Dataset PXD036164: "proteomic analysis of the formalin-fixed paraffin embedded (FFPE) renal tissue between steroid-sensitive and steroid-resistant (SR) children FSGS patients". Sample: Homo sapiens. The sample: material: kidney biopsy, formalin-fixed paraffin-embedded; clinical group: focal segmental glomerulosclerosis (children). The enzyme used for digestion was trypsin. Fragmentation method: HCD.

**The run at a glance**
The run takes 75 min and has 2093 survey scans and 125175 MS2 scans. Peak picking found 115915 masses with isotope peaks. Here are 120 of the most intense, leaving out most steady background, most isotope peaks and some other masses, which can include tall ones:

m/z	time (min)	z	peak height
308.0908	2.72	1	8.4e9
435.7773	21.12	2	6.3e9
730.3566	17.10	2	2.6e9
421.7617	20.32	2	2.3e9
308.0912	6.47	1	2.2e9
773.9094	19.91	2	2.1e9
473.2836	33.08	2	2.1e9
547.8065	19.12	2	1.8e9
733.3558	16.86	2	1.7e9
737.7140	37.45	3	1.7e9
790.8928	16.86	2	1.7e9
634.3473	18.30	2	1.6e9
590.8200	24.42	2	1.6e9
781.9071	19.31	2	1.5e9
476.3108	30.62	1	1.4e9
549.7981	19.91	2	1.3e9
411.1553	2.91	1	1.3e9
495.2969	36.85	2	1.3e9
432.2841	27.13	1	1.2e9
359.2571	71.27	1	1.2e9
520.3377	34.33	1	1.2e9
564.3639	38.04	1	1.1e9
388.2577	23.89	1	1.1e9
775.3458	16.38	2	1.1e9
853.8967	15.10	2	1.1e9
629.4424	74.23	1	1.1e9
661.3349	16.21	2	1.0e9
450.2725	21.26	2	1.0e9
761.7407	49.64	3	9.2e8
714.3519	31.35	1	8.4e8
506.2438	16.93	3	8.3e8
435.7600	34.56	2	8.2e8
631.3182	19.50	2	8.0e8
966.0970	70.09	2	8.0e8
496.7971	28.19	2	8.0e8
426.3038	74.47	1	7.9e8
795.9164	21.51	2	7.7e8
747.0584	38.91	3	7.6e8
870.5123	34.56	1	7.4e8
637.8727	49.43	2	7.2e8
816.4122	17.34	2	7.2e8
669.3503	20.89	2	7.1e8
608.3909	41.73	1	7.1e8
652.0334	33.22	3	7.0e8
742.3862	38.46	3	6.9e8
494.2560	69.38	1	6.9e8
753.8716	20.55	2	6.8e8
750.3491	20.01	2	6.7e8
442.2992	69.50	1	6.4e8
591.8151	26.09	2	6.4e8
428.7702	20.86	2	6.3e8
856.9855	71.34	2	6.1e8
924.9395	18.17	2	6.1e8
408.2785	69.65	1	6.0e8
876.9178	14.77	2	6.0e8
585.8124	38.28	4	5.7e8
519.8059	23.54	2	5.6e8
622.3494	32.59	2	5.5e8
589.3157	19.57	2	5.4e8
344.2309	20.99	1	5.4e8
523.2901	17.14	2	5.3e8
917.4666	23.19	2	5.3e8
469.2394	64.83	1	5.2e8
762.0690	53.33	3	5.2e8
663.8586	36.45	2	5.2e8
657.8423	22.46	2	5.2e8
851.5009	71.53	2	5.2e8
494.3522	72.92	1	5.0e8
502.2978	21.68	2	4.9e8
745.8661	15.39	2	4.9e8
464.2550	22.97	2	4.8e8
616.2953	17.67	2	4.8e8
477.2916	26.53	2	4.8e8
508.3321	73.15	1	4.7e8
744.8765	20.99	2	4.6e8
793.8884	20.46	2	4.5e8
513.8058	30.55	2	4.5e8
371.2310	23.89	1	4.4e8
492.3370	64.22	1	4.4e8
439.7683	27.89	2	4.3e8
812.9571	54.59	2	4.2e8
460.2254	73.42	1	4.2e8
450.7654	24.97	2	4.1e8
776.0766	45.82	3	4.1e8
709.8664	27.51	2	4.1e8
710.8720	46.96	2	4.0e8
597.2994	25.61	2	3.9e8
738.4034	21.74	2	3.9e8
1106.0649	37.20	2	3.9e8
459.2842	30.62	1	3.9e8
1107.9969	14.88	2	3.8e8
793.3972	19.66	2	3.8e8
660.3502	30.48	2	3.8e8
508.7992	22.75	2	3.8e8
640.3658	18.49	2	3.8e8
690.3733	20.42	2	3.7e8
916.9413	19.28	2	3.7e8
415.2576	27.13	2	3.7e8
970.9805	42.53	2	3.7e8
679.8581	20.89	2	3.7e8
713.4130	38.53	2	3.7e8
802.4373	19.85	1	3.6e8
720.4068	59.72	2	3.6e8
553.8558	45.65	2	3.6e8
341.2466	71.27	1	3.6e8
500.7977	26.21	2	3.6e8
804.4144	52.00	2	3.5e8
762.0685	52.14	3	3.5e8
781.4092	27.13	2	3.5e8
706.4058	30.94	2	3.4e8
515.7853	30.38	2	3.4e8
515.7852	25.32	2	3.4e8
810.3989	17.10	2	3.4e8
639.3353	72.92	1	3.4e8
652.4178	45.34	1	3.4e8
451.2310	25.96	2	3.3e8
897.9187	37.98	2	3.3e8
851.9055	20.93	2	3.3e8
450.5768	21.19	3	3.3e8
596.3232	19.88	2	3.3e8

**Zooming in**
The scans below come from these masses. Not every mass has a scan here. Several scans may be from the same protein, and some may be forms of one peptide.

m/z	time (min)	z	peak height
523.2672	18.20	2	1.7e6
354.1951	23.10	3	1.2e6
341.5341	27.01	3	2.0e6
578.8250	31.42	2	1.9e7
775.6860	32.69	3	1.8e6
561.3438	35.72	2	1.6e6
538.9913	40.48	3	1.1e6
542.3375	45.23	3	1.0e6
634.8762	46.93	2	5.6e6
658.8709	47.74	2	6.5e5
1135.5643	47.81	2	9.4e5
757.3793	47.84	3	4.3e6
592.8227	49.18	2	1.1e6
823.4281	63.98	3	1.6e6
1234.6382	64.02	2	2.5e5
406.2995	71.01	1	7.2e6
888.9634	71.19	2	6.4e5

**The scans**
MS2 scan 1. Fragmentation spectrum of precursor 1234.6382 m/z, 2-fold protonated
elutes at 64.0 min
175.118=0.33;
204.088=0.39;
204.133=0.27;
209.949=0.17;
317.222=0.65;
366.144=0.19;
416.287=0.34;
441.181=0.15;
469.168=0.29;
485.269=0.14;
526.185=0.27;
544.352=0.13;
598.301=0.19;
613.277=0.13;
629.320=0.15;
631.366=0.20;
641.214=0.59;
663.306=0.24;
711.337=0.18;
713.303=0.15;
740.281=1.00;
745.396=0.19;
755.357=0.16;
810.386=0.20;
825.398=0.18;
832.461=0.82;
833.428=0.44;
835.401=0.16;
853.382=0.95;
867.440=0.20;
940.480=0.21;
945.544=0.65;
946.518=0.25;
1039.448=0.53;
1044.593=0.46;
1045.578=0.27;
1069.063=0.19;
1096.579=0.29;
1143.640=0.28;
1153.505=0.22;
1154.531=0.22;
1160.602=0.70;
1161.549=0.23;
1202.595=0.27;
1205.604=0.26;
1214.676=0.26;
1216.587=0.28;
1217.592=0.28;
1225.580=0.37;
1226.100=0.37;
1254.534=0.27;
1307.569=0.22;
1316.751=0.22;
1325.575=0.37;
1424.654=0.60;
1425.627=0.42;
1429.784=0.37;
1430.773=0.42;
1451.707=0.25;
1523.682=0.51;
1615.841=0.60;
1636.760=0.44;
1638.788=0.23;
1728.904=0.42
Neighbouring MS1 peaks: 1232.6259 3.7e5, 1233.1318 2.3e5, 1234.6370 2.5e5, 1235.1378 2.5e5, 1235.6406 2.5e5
Proposed peptides:
1) DSEHGDVLWNTAVVISNSGAVLGK 99%
From: Beta-ureidopropionase (UPB1, Q9UBR1)
Peaks accounted for: {"y2": 204.133, "y3": 317.222, "y4": 416.287, "b4": 469.168, "b5": 526.185, "y6": 544.352, "y7": 631.366, "b6": 641.214, "b7": 740.281, "b15-NH3^2+": 810.386, "y9": 832.461, "b8": 853.382, "y10": 945.544, "b9": 1039.448, "y11": 1044.593, "y21^2+": 1069.063, "b10": 1153.505, "b23^2+": 1161.549, "prec-NH3^2+": 1226.100, "b11": 1254.534, "b12-H2O": 1307.569, "b12": 1325.575, "b13": 1424.654, "y15": 1429.784, "b14": 1523.682}

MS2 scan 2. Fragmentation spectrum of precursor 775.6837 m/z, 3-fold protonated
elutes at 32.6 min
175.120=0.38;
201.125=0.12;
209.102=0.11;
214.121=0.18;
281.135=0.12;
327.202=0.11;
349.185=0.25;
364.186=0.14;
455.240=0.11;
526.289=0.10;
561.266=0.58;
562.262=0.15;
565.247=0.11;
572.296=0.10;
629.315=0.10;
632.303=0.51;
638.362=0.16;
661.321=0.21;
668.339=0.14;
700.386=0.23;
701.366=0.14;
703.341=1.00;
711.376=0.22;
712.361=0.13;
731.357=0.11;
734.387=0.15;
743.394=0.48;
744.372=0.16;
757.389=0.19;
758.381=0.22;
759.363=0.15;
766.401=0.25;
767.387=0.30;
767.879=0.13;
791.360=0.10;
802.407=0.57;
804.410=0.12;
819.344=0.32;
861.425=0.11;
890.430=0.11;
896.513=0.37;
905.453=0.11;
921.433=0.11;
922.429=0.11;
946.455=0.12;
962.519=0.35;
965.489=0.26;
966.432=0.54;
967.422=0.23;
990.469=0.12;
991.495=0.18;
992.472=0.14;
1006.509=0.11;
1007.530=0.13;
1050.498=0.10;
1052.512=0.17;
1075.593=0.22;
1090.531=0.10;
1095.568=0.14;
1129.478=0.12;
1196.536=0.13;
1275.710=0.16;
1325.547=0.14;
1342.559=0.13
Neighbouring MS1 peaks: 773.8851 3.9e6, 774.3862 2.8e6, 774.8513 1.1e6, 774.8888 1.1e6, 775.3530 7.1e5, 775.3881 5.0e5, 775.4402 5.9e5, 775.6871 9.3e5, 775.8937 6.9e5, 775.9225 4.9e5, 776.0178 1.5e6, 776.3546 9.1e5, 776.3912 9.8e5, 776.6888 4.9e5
Proposed peptides:
1) AHQDFGYFYGSSYVAAPDSSR 99%
From: Beta-ureidopropionase (UPB1, Q9UBR1)
Peaks accounted for: {"y1": 175.120, "b2": 209.102, "y5^2+": 281.135, "y3": 349.185, "y5": 561.266, "b9^2+": 565.247, "y6": 632.303, "y7": 703.341, "y8": 802.407, "b7": 819.344, "y10": 1052.512, "b9": 1129.478, "b12-H2O": 1342.559}

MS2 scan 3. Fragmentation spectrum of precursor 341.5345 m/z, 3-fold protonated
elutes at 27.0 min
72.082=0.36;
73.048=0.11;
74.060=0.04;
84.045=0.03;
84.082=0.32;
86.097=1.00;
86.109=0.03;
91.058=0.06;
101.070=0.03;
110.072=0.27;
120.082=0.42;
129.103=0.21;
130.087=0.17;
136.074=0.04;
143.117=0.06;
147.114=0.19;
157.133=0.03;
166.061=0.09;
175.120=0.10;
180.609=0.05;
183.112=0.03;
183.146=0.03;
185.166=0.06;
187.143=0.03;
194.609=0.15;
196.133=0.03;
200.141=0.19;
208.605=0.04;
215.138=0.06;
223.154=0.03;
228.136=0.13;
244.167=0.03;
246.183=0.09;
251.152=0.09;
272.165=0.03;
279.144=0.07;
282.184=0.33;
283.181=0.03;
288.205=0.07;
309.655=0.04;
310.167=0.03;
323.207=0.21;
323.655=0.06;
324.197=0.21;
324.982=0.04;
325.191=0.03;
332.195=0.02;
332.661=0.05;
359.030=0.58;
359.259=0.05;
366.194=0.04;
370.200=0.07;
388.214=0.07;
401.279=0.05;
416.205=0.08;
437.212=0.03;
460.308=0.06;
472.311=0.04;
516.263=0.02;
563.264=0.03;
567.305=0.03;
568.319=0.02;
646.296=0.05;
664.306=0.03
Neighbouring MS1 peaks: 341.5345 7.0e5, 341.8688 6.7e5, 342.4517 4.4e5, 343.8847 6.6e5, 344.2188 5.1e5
Proposed peptides:
1) (+27.99)-HLHFTLVK 80%
2) anything else 20%
From: Glycogen phosphorylase, brain form (PYGB, P11216) (or a close relative), if the peptide is right
Peaks accounted for: {"immonium V": 72.082, "y1^2+": 74.060, "immonium K-NH3": 84.082, "immonium L/I": 86.097, "immonium H": 110.072, "immonium F": 120.082, "y1-H2O": 129.103, "y1-NH3": 130.087, "y1": 147.114, "b1": 166.061, "TL-CO internal": 187.143, "b3^2+": 208.605, "TL internal": 215.138, "y2": 246.183, "a2": 251.152, "b2": 279.144, "b5-H2O^2+": 323.655, "b5^2+": 332.661, "y3": 359.259, "a3": 388.214, "b3": 416.205, "y4": 460.308, "b4": 563.264}

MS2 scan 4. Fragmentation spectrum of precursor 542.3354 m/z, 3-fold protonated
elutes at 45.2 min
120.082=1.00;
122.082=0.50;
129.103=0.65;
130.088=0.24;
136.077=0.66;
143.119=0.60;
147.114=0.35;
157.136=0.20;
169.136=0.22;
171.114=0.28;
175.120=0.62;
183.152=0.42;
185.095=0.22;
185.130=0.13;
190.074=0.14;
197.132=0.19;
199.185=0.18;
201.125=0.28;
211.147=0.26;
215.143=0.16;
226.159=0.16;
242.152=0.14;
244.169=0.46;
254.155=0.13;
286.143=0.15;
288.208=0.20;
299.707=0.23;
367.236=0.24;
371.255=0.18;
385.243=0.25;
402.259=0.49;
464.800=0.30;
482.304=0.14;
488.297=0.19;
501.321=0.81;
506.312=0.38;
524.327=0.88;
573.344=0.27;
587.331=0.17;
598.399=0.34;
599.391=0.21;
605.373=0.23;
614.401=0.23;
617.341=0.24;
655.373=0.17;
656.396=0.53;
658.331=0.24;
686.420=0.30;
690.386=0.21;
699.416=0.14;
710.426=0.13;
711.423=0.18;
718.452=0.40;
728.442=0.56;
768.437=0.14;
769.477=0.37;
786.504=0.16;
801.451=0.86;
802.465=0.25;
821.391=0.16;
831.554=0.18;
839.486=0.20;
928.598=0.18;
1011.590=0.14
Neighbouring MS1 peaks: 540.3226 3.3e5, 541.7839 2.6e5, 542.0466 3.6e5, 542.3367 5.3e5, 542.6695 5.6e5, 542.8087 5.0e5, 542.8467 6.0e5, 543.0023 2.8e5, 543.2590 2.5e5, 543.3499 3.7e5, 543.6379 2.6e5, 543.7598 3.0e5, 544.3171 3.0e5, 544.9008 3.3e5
Proposed peptides:
1) LTK(+14.02)IEGLQNLVNLR 65%
2) LTKIE(+14.02)GLQNLVNLR 20%
3) anything else 15%
From: Protein phosphatase 1 regulatory subunit 7 (PPP1R7, Q15435)
Peaks accounted for (best match): {"y1": 175.120, "b2-H2O": 197.132, "b2": 215.143, "y2": 288.208, "b7^2+": 385.243, "y4": 501.321, "y5": 614.401, "b6": 656.396, "y6-NH3": 711.423, "y6": 728.442, "b7": 769.477, "y7-NH3": 839.486, "b9": 1011.590}

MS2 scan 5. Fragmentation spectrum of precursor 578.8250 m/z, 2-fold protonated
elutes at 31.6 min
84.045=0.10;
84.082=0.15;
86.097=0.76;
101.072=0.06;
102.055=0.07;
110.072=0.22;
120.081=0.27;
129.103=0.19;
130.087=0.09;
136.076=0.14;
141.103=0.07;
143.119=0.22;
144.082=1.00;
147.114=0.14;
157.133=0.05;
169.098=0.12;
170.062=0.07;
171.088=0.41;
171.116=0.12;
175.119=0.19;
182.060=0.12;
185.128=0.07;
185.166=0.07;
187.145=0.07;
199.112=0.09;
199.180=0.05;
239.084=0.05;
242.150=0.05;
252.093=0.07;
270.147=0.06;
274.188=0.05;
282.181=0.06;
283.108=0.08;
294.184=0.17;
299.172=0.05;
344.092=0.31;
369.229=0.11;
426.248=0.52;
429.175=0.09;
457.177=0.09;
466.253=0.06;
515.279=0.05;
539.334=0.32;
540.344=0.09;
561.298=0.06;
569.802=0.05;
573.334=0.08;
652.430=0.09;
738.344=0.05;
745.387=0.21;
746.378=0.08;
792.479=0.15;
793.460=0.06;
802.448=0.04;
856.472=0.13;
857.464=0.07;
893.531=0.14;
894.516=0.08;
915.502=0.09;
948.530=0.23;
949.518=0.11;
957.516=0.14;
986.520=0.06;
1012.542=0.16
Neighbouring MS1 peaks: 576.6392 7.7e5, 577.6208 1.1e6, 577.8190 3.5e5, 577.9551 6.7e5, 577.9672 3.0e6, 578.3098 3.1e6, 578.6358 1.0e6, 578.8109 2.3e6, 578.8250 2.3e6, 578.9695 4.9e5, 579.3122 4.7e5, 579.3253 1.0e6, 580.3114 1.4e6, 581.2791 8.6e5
Proposed peptides:
1) GLAGLGDVAEVR 99%
From: Glycogen phosphorylase, brain form (PYGB, P11216)
Peaks accounted for: {"immonium E-H2O": 84.045, "immonium L/I": 86.097, "immonium E": 102.055, "a2": 143.119, "y1": 175.119, "b3": 242.150, "y2": 274.188, "b4": 299.172, "y5": 573.334, "y7": 745.387, "y9": 915.502, "y10": 986.520}

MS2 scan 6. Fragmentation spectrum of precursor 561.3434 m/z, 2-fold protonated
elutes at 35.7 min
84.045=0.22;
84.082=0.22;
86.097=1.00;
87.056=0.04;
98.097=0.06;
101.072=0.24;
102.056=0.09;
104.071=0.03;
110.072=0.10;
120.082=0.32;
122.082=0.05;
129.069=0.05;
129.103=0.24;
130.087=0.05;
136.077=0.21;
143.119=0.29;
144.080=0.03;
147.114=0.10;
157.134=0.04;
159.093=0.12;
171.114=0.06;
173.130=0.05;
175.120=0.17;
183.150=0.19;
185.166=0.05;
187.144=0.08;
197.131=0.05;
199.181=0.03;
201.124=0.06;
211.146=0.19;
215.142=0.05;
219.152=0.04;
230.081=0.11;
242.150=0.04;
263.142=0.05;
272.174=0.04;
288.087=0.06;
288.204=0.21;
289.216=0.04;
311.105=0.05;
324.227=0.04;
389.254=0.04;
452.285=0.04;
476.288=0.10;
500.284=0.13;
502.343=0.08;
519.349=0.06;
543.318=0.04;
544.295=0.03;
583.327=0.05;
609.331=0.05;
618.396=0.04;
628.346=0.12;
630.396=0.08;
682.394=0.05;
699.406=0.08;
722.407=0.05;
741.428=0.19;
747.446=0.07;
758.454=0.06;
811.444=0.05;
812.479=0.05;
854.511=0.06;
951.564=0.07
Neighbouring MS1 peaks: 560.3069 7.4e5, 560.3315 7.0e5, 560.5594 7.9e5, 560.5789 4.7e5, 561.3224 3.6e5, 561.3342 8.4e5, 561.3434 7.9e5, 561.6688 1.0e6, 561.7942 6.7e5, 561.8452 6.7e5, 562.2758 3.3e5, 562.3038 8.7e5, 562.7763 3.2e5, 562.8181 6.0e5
Proposed peptides:
1) VPAILAGLDPR 85%
2) anything else 15%
From: Centrosomal protein of 120 kDa (CEP120, Q8N960)
Peaks accounted for: {"immonium L/I": 86.097, "y1": 175.120, "b2": 197.131, "LAG internal": 242.150, "y2": 272.174, "y4": 500.284, "y6": 628.346, "y7": 741.428, "y8": 854.511}

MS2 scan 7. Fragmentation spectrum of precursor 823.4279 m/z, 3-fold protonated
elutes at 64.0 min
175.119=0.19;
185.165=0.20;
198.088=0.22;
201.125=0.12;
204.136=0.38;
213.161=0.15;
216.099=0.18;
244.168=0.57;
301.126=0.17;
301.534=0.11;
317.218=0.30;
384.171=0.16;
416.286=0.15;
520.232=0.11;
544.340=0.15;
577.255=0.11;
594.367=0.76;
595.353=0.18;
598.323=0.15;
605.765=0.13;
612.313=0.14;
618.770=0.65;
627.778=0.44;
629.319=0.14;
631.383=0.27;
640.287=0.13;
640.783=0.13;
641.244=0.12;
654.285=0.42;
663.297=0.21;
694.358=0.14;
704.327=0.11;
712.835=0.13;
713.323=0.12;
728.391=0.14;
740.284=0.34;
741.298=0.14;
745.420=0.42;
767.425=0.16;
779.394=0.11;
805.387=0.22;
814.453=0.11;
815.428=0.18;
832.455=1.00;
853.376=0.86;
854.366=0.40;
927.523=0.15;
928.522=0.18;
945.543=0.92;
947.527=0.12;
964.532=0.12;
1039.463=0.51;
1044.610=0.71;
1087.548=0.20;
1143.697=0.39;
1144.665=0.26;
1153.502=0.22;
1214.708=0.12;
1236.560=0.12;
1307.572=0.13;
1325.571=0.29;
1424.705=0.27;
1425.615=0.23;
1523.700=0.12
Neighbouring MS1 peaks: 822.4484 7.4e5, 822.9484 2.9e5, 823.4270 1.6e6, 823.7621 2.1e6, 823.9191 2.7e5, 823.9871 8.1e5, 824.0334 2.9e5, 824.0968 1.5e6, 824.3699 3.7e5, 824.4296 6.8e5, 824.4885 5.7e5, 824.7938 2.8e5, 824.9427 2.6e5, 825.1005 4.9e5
Same neutral mass as scan 1, at another charge and at about the same time. Recurring here: that scan's b14, y2, y3, y4, y6, y9, y10 and y11.
Proposed peptides:
1) DSEHGDVLWNTAVVISNSGAVLGK 99%
From: Beta-ureidopropionase (UPB1, Q9UBR1)
Peaks accounted for: {"VL-CO internal": 185.165, "NT-H2O internal": 198.088, "IS internal": 201.125, "y2": 204.136, "VL internal": 213.161, "NT internal": 216.099, "y5^2+": 244.168, "y3": 317.218, "y4": 416.286, "b9^2+": 520.232, "y6": 544.340, "b10^2+": 577.255, "b11-H2O^2+": 618.770, "b11^2+": 627.778, "y7": 631.383, "b12-H2O^2+": 654.285, "b12^2+": 663.297, "b13-NH3^2+": 704.327, "b13^2+": 712.835, "y8-NH3": 728.391, "b7": 740.284, "y8": 745.420, "y9-H2O": 814.453, "y9-NH3": 815.428, "y9": 832.455, "b8": 853.376, "y10-H2O": 927.523, "y10-NH3": 928.522, "y10": 945.543, "b9": 1039.463, "y11": 1044.610, "y12": 1143.697, "b10": 1153.502, "y13": 1214.708, "b11-H2O": 1236.560, "b12-H2O": 1307.572, "b12": 1325.571, "b14": 1523.700}

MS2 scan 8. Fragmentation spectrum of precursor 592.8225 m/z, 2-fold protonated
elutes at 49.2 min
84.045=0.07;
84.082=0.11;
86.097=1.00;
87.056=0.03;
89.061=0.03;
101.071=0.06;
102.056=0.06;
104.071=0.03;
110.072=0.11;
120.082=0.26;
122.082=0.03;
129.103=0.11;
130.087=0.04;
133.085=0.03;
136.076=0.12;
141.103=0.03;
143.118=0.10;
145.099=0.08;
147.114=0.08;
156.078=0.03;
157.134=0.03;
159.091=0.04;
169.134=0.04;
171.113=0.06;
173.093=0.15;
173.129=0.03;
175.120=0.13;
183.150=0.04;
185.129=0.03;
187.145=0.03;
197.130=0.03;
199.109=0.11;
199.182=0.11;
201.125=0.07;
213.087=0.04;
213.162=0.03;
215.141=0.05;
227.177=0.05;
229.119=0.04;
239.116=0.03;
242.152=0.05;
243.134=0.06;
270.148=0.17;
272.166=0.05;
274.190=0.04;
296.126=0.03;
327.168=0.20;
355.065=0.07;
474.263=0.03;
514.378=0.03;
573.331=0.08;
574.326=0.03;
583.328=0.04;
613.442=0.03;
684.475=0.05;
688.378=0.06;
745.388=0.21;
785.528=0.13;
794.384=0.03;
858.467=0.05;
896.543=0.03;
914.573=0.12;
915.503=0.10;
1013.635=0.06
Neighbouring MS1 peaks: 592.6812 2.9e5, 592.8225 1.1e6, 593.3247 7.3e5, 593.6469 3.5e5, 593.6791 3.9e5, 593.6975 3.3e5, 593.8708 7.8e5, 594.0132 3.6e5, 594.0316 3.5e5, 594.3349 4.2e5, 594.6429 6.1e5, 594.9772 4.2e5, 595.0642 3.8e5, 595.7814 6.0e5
Against scan 5, the neutral mass is about 27.99 Da heavier. Shared peaks include that scan's y1, y2, y5, y7 and y9. Moved by the same mass: scan 5's b3 to 270.148, b4 to 327.168.
Proposed peptides:
1) (+27.99)-GLAGLGDVAEVR 85%
2) anything else 15%
From: Glycogen phosphorylase, brain form (PYGB, P11216)
Peaks accounted for: {"immonium E-H2O": 84.045, "immonium L/I": 86.097, "immonium E": 102.056, "LA-CO internal": 157.134, "a2": 171.113, "y1": 175.120, "LA internal": 185.129, "b2": 199.109, "EV-CO internal": 201.125, "EV internal": 229.119, "a3": 242.152, "b3": 270.148, "y2": 274.190, "b4": 327.168, "y4": 474.263, "y5": 573.331, "y6": 688.378, "y7": 745.388, "y8": 858.467, "y9": 915.503}

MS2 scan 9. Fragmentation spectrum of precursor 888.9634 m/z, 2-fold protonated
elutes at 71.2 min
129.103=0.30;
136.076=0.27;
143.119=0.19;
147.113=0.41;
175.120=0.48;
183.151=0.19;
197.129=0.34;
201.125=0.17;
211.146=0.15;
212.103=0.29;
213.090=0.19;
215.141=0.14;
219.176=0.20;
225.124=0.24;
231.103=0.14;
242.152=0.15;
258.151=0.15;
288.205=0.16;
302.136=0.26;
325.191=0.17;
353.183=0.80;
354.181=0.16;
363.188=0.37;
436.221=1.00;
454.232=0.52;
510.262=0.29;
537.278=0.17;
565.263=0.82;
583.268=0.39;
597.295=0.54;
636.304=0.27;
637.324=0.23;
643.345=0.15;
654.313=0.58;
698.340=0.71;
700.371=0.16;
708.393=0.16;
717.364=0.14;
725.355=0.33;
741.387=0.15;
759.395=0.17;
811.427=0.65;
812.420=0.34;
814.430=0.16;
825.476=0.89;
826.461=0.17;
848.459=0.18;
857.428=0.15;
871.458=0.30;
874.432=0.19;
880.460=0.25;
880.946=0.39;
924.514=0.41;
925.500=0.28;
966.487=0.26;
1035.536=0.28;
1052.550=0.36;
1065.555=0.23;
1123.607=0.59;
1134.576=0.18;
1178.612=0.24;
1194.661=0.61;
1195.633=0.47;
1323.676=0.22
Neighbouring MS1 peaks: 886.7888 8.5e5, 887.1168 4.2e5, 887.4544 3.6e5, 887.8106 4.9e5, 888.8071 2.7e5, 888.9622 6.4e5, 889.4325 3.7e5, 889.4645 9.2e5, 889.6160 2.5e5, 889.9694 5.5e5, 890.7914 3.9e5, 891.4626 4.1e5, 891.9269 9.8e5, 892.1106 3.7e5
Proposed peptides:
1) (-17.03)-QIQTEAAQLLTSFSEK 99%
From: Regulator of microtubule dynamics protein 1 (RMDN1, Q96DB5)
Peaks accounted for: {"y1-H2O": 129.103, "y1": 147.113, "a2": 197.129, "LT internal": 215.141, "b2": 225.124, "IQ internal": 242.152, "y2-H2O": 258.151, "TEA internal": 302.136, "a3": 325.191, "b3": 353.183, "y3": 363.188, "b4-H2O": 436.221, "b4": 454.232, "y4": 510.262, "b5-H2O": 565.263, "b5": 583.268, "y5": 597.295, "b6-H2O": 636.304, "b6": 654.313, "y6": 698.340, "b7": 725.355, "y7": 811.427, "prec-NH3^2+": 880.460, "y8": 924.514, "b9": 966.487, "y9-NH3": 1035.536, "y9": 1052.550, "y10": 1123.607, "y11": 1194.661, "y12": 1323.676}

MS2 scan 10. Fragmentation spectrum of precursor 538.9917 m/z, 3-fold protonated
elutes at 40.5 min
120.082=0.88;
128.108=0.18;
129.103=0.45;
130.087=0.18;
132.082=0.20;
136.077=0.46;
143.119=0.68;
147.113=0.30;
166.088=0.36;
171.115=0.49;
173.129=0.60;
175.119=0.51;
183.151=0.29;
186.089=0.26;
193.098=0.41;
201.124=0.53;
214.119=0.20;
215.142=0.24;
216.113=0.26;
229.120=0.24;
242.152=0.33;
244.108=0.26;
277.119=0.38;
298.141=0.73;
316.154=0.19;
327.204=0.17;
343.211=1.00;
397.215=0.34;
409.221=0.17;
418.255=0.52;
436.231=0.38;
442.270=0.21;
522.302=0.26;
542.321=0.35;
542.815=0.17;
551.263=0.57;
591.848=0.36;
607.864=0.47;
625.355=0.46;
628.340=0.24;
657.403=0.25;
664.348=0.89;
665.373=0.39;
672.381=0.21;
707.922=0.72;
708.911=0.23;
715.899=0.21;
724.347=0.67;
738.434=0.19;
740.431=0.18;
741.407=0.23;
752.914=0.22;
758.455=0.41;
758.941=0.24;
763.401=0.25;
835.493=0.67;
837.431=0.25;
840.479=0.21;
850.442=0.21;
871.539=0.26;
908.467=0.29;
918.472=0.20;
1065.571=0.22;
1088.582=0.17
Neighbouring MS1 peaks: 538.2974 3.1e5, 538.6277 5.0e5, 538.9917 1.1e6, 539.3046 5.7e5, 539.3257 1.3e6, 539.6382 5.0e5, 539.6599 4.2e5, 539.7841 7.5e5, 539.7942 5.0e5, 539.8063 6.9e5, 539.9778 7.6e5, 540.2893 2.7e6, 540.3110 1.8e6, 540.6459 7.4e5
Proposed peptides:
1) VTTVTEIGK(+14.02)DVIGLR 30%
2) VTTVTEIGKD(+14.02)VIGLR 10%
3) anything else 60%
From: Coatomer subunit alpha (COPA, P53621), if the peptide is right
Peaks accounted for (best match): {"a2": 173.129, "y1": 175.119, "b2": 201.124, "y11^2+": 607.864, "y12^2+": 657.403, "y13^2+": 707.922, "y14^2+": 758.455, "y8": 871.539}

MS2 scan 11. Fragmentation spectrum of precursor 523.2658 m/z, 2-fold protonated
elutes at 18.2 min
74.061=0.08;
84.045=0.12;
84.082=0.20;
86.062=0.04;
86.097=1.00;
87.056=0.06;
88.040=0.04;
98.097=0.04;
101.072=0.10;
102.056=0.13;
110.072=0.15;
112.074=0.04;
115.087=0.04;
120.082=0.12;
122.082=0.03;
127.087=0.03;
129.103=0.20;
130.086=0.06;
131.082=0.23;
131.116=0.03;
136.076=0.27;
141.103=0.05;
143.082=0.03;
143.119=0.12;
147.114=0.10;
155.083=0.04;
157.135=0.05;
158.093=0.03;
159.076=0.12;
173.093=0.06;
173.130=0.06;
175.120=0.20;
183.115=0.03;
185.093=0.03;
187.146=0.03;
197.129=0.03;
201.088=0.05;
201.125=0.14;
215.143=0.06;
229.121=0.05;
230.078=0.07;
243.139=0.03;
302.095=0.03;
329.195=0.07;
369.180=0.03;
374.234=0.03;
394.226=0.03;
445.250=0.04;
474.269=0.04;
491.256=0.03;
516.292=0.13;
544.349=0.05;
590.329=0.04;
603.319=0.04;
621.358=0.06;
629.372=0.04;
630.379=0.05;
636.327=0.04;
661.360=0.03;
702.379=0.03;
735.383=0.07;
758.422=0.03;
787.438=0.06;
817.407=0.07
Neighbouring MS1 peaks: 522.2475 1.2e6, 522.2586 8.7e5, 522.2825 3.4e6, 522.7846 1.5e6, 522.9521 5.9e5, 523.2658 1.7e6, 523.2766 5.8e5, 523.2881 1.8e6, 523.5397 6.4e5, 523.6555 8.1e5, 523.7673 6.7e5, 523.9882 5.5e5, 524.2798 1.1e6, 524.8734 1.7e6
Proposed peptides:
1) VEDVEALDR 75%
2) anything else 25%
From: Glycogen phosphorylase, brain form (PYGB, P11216), if the peptide is right
Peaks accounted for: {"immonium E-H2O": 84.045, "immonium L/I": 86.097, "immonium D": 88.040, "immonium E": 102.056, "y1-NH3": 158.093, "y1": 175.120, "a2": 201.125, "b2": 229.121, "y4": 474.269, "y5": 603.319, "y6": 702.379, "y7": 817.407}

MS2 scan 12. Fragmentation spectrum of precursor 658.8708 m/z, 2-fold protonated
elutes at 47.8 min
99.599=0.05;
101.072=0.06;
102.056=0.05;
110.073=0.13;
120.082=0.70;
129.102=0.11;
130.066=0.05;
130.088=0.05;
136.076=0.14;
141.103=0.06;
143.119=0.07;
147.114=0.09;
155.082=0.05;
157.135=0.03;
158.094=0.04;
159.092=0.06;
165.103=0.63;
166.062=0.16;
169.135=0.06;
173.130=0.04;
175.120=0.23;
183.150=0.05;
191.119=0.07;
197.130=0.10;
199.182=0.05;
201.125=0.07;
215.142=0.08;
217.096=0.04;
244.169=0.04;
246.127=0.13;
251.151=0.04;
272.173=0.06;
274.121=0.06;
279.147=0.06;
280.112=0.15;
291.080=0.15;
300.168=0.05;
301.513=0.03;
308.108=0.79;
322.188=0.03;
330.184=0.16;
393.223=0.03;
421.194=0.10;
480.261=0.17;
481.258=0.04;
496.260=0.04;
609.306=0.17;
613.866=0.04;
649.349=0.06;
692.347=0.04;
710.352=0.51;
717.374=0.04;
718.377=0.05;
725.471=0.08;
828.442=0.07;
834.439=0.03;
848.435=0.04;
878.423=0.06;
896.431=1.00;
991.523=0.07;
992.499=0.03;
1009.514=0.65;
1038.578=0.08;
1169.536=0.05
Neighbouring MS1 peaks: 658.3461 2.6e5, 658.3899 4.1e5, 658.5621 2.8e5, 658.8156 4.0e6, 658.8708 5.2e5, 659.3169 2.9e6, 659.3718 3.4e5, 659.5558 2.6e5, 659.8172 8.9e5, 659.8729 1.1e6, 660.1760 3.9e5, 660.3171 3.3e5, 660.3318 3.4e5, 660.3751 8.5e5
Proposed peptides: unidentified

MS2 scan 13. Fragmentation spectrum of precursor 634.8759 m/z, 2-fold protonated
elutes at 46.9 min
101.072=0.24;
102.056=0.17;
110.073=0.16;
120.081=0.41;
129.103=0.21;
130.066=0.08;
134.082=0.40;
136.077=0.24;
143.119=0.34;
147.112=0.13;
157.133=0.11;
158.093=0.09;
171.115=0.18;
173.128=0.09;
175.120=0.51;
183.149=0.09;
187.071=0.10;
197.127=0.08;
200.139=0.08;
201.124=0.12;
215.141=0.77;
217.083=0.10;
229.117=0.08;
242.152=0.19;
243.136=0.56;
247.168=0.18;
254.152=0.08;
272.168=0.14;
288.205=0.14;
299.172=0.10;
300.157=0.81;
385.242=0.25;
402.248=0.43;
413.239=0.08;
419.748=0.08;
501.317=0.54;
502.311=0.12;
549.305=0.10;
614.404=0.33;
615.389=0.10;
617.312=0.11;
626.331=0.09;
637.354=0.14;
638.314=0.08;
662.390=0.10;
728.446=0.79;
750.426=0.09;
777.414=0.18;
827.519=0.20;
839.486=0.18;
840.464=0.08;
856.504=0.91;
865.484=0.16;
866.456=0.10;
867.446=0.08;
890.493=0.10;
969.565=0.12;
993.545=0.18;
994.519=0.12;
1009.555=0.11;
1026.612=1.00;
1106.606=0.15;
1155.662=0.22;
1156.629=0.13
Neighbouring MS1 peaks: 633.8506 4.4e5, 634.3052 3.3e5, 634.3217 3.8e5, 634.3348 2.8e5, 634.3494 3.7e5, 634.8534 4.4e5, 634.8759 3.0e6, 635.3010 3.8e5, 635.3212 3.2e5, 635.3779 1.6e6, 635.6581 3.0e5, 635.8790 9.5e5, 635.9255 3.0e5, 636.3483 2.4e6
Proposed peptides:
1) IEGLQNLVNLR 99%
From: Protein phosphatase 1 regulatory subunit 7 (PPP1R7, Q15435)
Peaks accounted for: {"immonium Q": 101.072, "immonium E": 102.056, "GL-CO internal": 143.119, "y1-NH3": 158.093, "GL internal": 171.115, "y1": 175.120, "EG internal": 187.071, "a2": 215.141, "LQ internal": 242.152, "b2": 243.136, "y2": 288.205, "GLQ internal": 299.172, "b3": 300.157, "y3": 402.248, "b4": 413.239, "y4": 501.317, "y5": 614.404, "b6-NH3": 638.314, "y6": 728.446, "b7-H2O": 750.426, "y7-NH3": 839.486, "y7": 856.504, "y9": 1026.612, "y10": 1155.662}

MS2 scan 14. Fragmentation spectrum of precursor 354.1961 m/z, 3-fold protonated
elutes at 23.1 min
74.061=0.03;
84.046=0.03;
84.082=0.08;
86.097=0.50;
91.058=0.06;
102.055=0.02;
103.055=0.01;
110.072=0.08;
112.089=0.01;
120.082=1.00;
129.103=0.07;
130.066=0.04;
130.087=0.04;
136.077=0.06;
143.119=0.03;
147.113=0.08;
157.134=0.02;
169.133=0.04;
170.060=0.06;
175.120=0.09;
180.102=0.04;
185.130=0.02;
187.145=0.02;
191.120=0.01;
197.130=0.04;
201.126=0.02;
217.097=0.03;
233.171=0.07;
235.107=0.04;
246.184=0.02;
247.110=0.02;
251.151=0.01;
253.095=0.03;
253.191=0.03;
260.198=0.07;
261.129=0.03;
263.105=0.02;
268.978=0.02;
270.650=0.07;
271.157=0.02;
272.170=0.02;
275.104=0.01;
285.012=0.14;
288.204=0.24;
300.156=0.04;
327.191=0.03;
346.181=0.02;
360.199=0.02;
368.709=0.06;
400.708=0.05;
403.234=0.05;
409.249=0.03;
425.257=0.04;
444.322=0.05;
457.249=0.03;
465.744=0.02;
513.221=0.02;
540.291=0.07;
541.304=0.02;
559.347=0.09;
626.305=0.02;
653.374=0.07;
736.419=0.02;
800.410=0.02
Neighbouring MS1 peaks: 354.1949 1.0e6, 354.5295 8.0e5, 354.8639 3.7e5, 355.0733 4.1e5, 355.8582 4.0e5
Proposed peptides:
1) FIM(+15.99)LHDIR 99%
From: Trafficking protein particle complex subunit 2 (TRAPPC2, P0DI81)
Peaks accounted for: {"immonium L/I": 86.097, "immonium H": 110.072, "immonium R-NH3": 112.089, "immonium F": 120.082, "y1": 175.120, "LH internal": 251.151, "HD internal": 253.095, "IM(+15.99) internal": 261.129, "y4^2+": 270.650, "y2": 288.204, "y5^2+": 327.191, "y6-CH4SO^2+": 368.709, "y6^2+": 400.708, "y3": 403.234, "y7^2+": 457.249, "y4": 540.291, "y5": 653.374, "y6": 800.410}

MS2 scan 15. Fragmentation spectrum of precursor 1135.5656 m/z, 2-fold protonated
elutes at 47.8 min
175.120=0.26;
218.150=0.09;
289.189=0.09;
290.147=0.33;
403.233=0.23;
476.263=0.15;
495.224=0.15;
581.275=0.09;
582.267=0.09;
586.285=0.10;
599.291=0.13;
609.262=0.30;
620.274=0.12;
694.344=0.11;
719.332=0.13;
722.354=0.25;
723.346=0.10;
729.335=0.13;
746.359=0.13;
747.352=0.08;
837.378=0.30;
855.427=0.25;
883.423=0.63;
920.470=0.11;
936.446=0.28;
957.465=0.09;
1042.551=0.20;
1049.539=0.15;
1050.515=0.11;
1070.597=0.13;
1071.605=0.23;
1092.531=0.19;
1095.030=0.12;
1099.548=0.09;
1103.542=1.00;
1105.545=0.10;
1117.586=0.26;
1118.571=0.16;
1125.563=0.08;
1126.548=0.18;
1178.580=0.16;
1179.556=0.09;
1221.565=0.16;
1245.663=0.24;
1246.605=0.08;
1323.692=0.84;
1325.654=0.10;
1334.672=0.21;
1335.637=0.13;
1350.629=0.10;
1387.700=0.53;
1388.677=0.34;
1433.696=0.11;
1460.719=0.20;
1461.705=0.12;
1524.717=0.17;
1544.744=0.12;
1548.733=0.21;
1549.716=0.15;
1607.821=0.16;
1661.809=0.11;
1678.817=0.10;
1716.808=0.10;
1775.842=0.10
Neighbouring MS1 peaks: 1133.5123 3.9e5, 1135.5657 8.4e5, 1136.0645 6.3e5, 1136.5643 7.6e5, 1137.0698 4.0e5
Proposed peptides:
1) GVNWAAFHPTM(+15.99)PLIVSGADDR 90%
From: Coatomer subunit alpha (COPA, P53621)
Peaks accounted for: {"y1": 175.120, "y2": 290.147, "b6-H2O": 581.275, "b6-NH3": 582.267, "y11-H2O^2+": 586.285, "b6": 599.291, "y6": 620.274, "y13^2+": 694.344, "y7": 719.332, "b7-NH3": 729.335, "b7": 746.359, "a8": 855.427, "b8": 883.423, "y10": 1042.551, "prec-H2O^2+": 1126.548, "y13-CH4SO": 1323.692, "y13": 1387.700, "y15-CH4SO": 1607.821}

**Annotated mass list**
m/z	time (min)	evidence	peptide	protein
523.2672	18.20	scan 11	VEDVEALDR (uncertain)	PYGB, if the peptide is right
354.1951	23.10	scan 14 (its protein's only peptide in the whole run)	FIM(+15.99)LHDIR	TRAPPC2 (rests on one peptide)
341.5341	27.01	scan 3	(+27.99)-HLHFTLVK (uncertain)	PYGB (or a close relative), if the peptide is right
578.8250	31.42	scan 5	GLAGLGDVAEVR	PYGB
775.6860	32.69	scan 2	AHQDFGYFYGSSYVAAPDSSR	UPB1
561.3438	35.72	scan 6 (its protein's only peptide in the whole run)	VPAILAGLDPR	CEP120 (rests on one peptide)
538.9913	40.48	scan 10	VTTVTEIGK(+14.02)DVIGLR (only a guess)	COPA, if the peptide is right
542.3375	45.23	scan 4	LTK(+14.02)IEGLQNLVNLR (site uncertain)	PPP1R7
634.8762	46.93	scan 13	IEGLQNLVNLR	PPP1R7
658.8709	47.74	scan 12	unknown	-
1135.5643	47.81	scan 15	GVNWAAFHPTM(+15.99)PLIVSGADDR	COPA
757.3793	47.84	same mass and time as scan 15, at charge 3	GVNWAAFHPTM(+15.99)PLIVSGADDR	COPA
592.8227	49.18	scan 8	(+27.99)-GLAGLGDVAEVR	PYGB
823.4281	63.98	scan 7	DSEHGDVLWNTAVVISNSGAVLGK	UPB1
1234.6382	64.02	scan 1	DSEHGDVLWNTAVVISNSGAVLGK	UPB1
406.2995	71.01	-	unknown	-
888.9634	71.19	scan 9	(-17.03)-QIQTEAAQLLTSFSEK	RMDN1

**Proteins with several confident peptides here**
- Scans 1, 2 and 7: 2 peptides of Beta-ureidopropionase (UPB1, Q9UBR1). These scans cover residues 170-193 and 306-326 of its 384 residues.
- Scans 4 and 13: 2 peptides of Protein phosphatase 1 regulatory subunit 7 (PPP1R7, Q15435). These scans cover residues 242-255 of its 360 residues.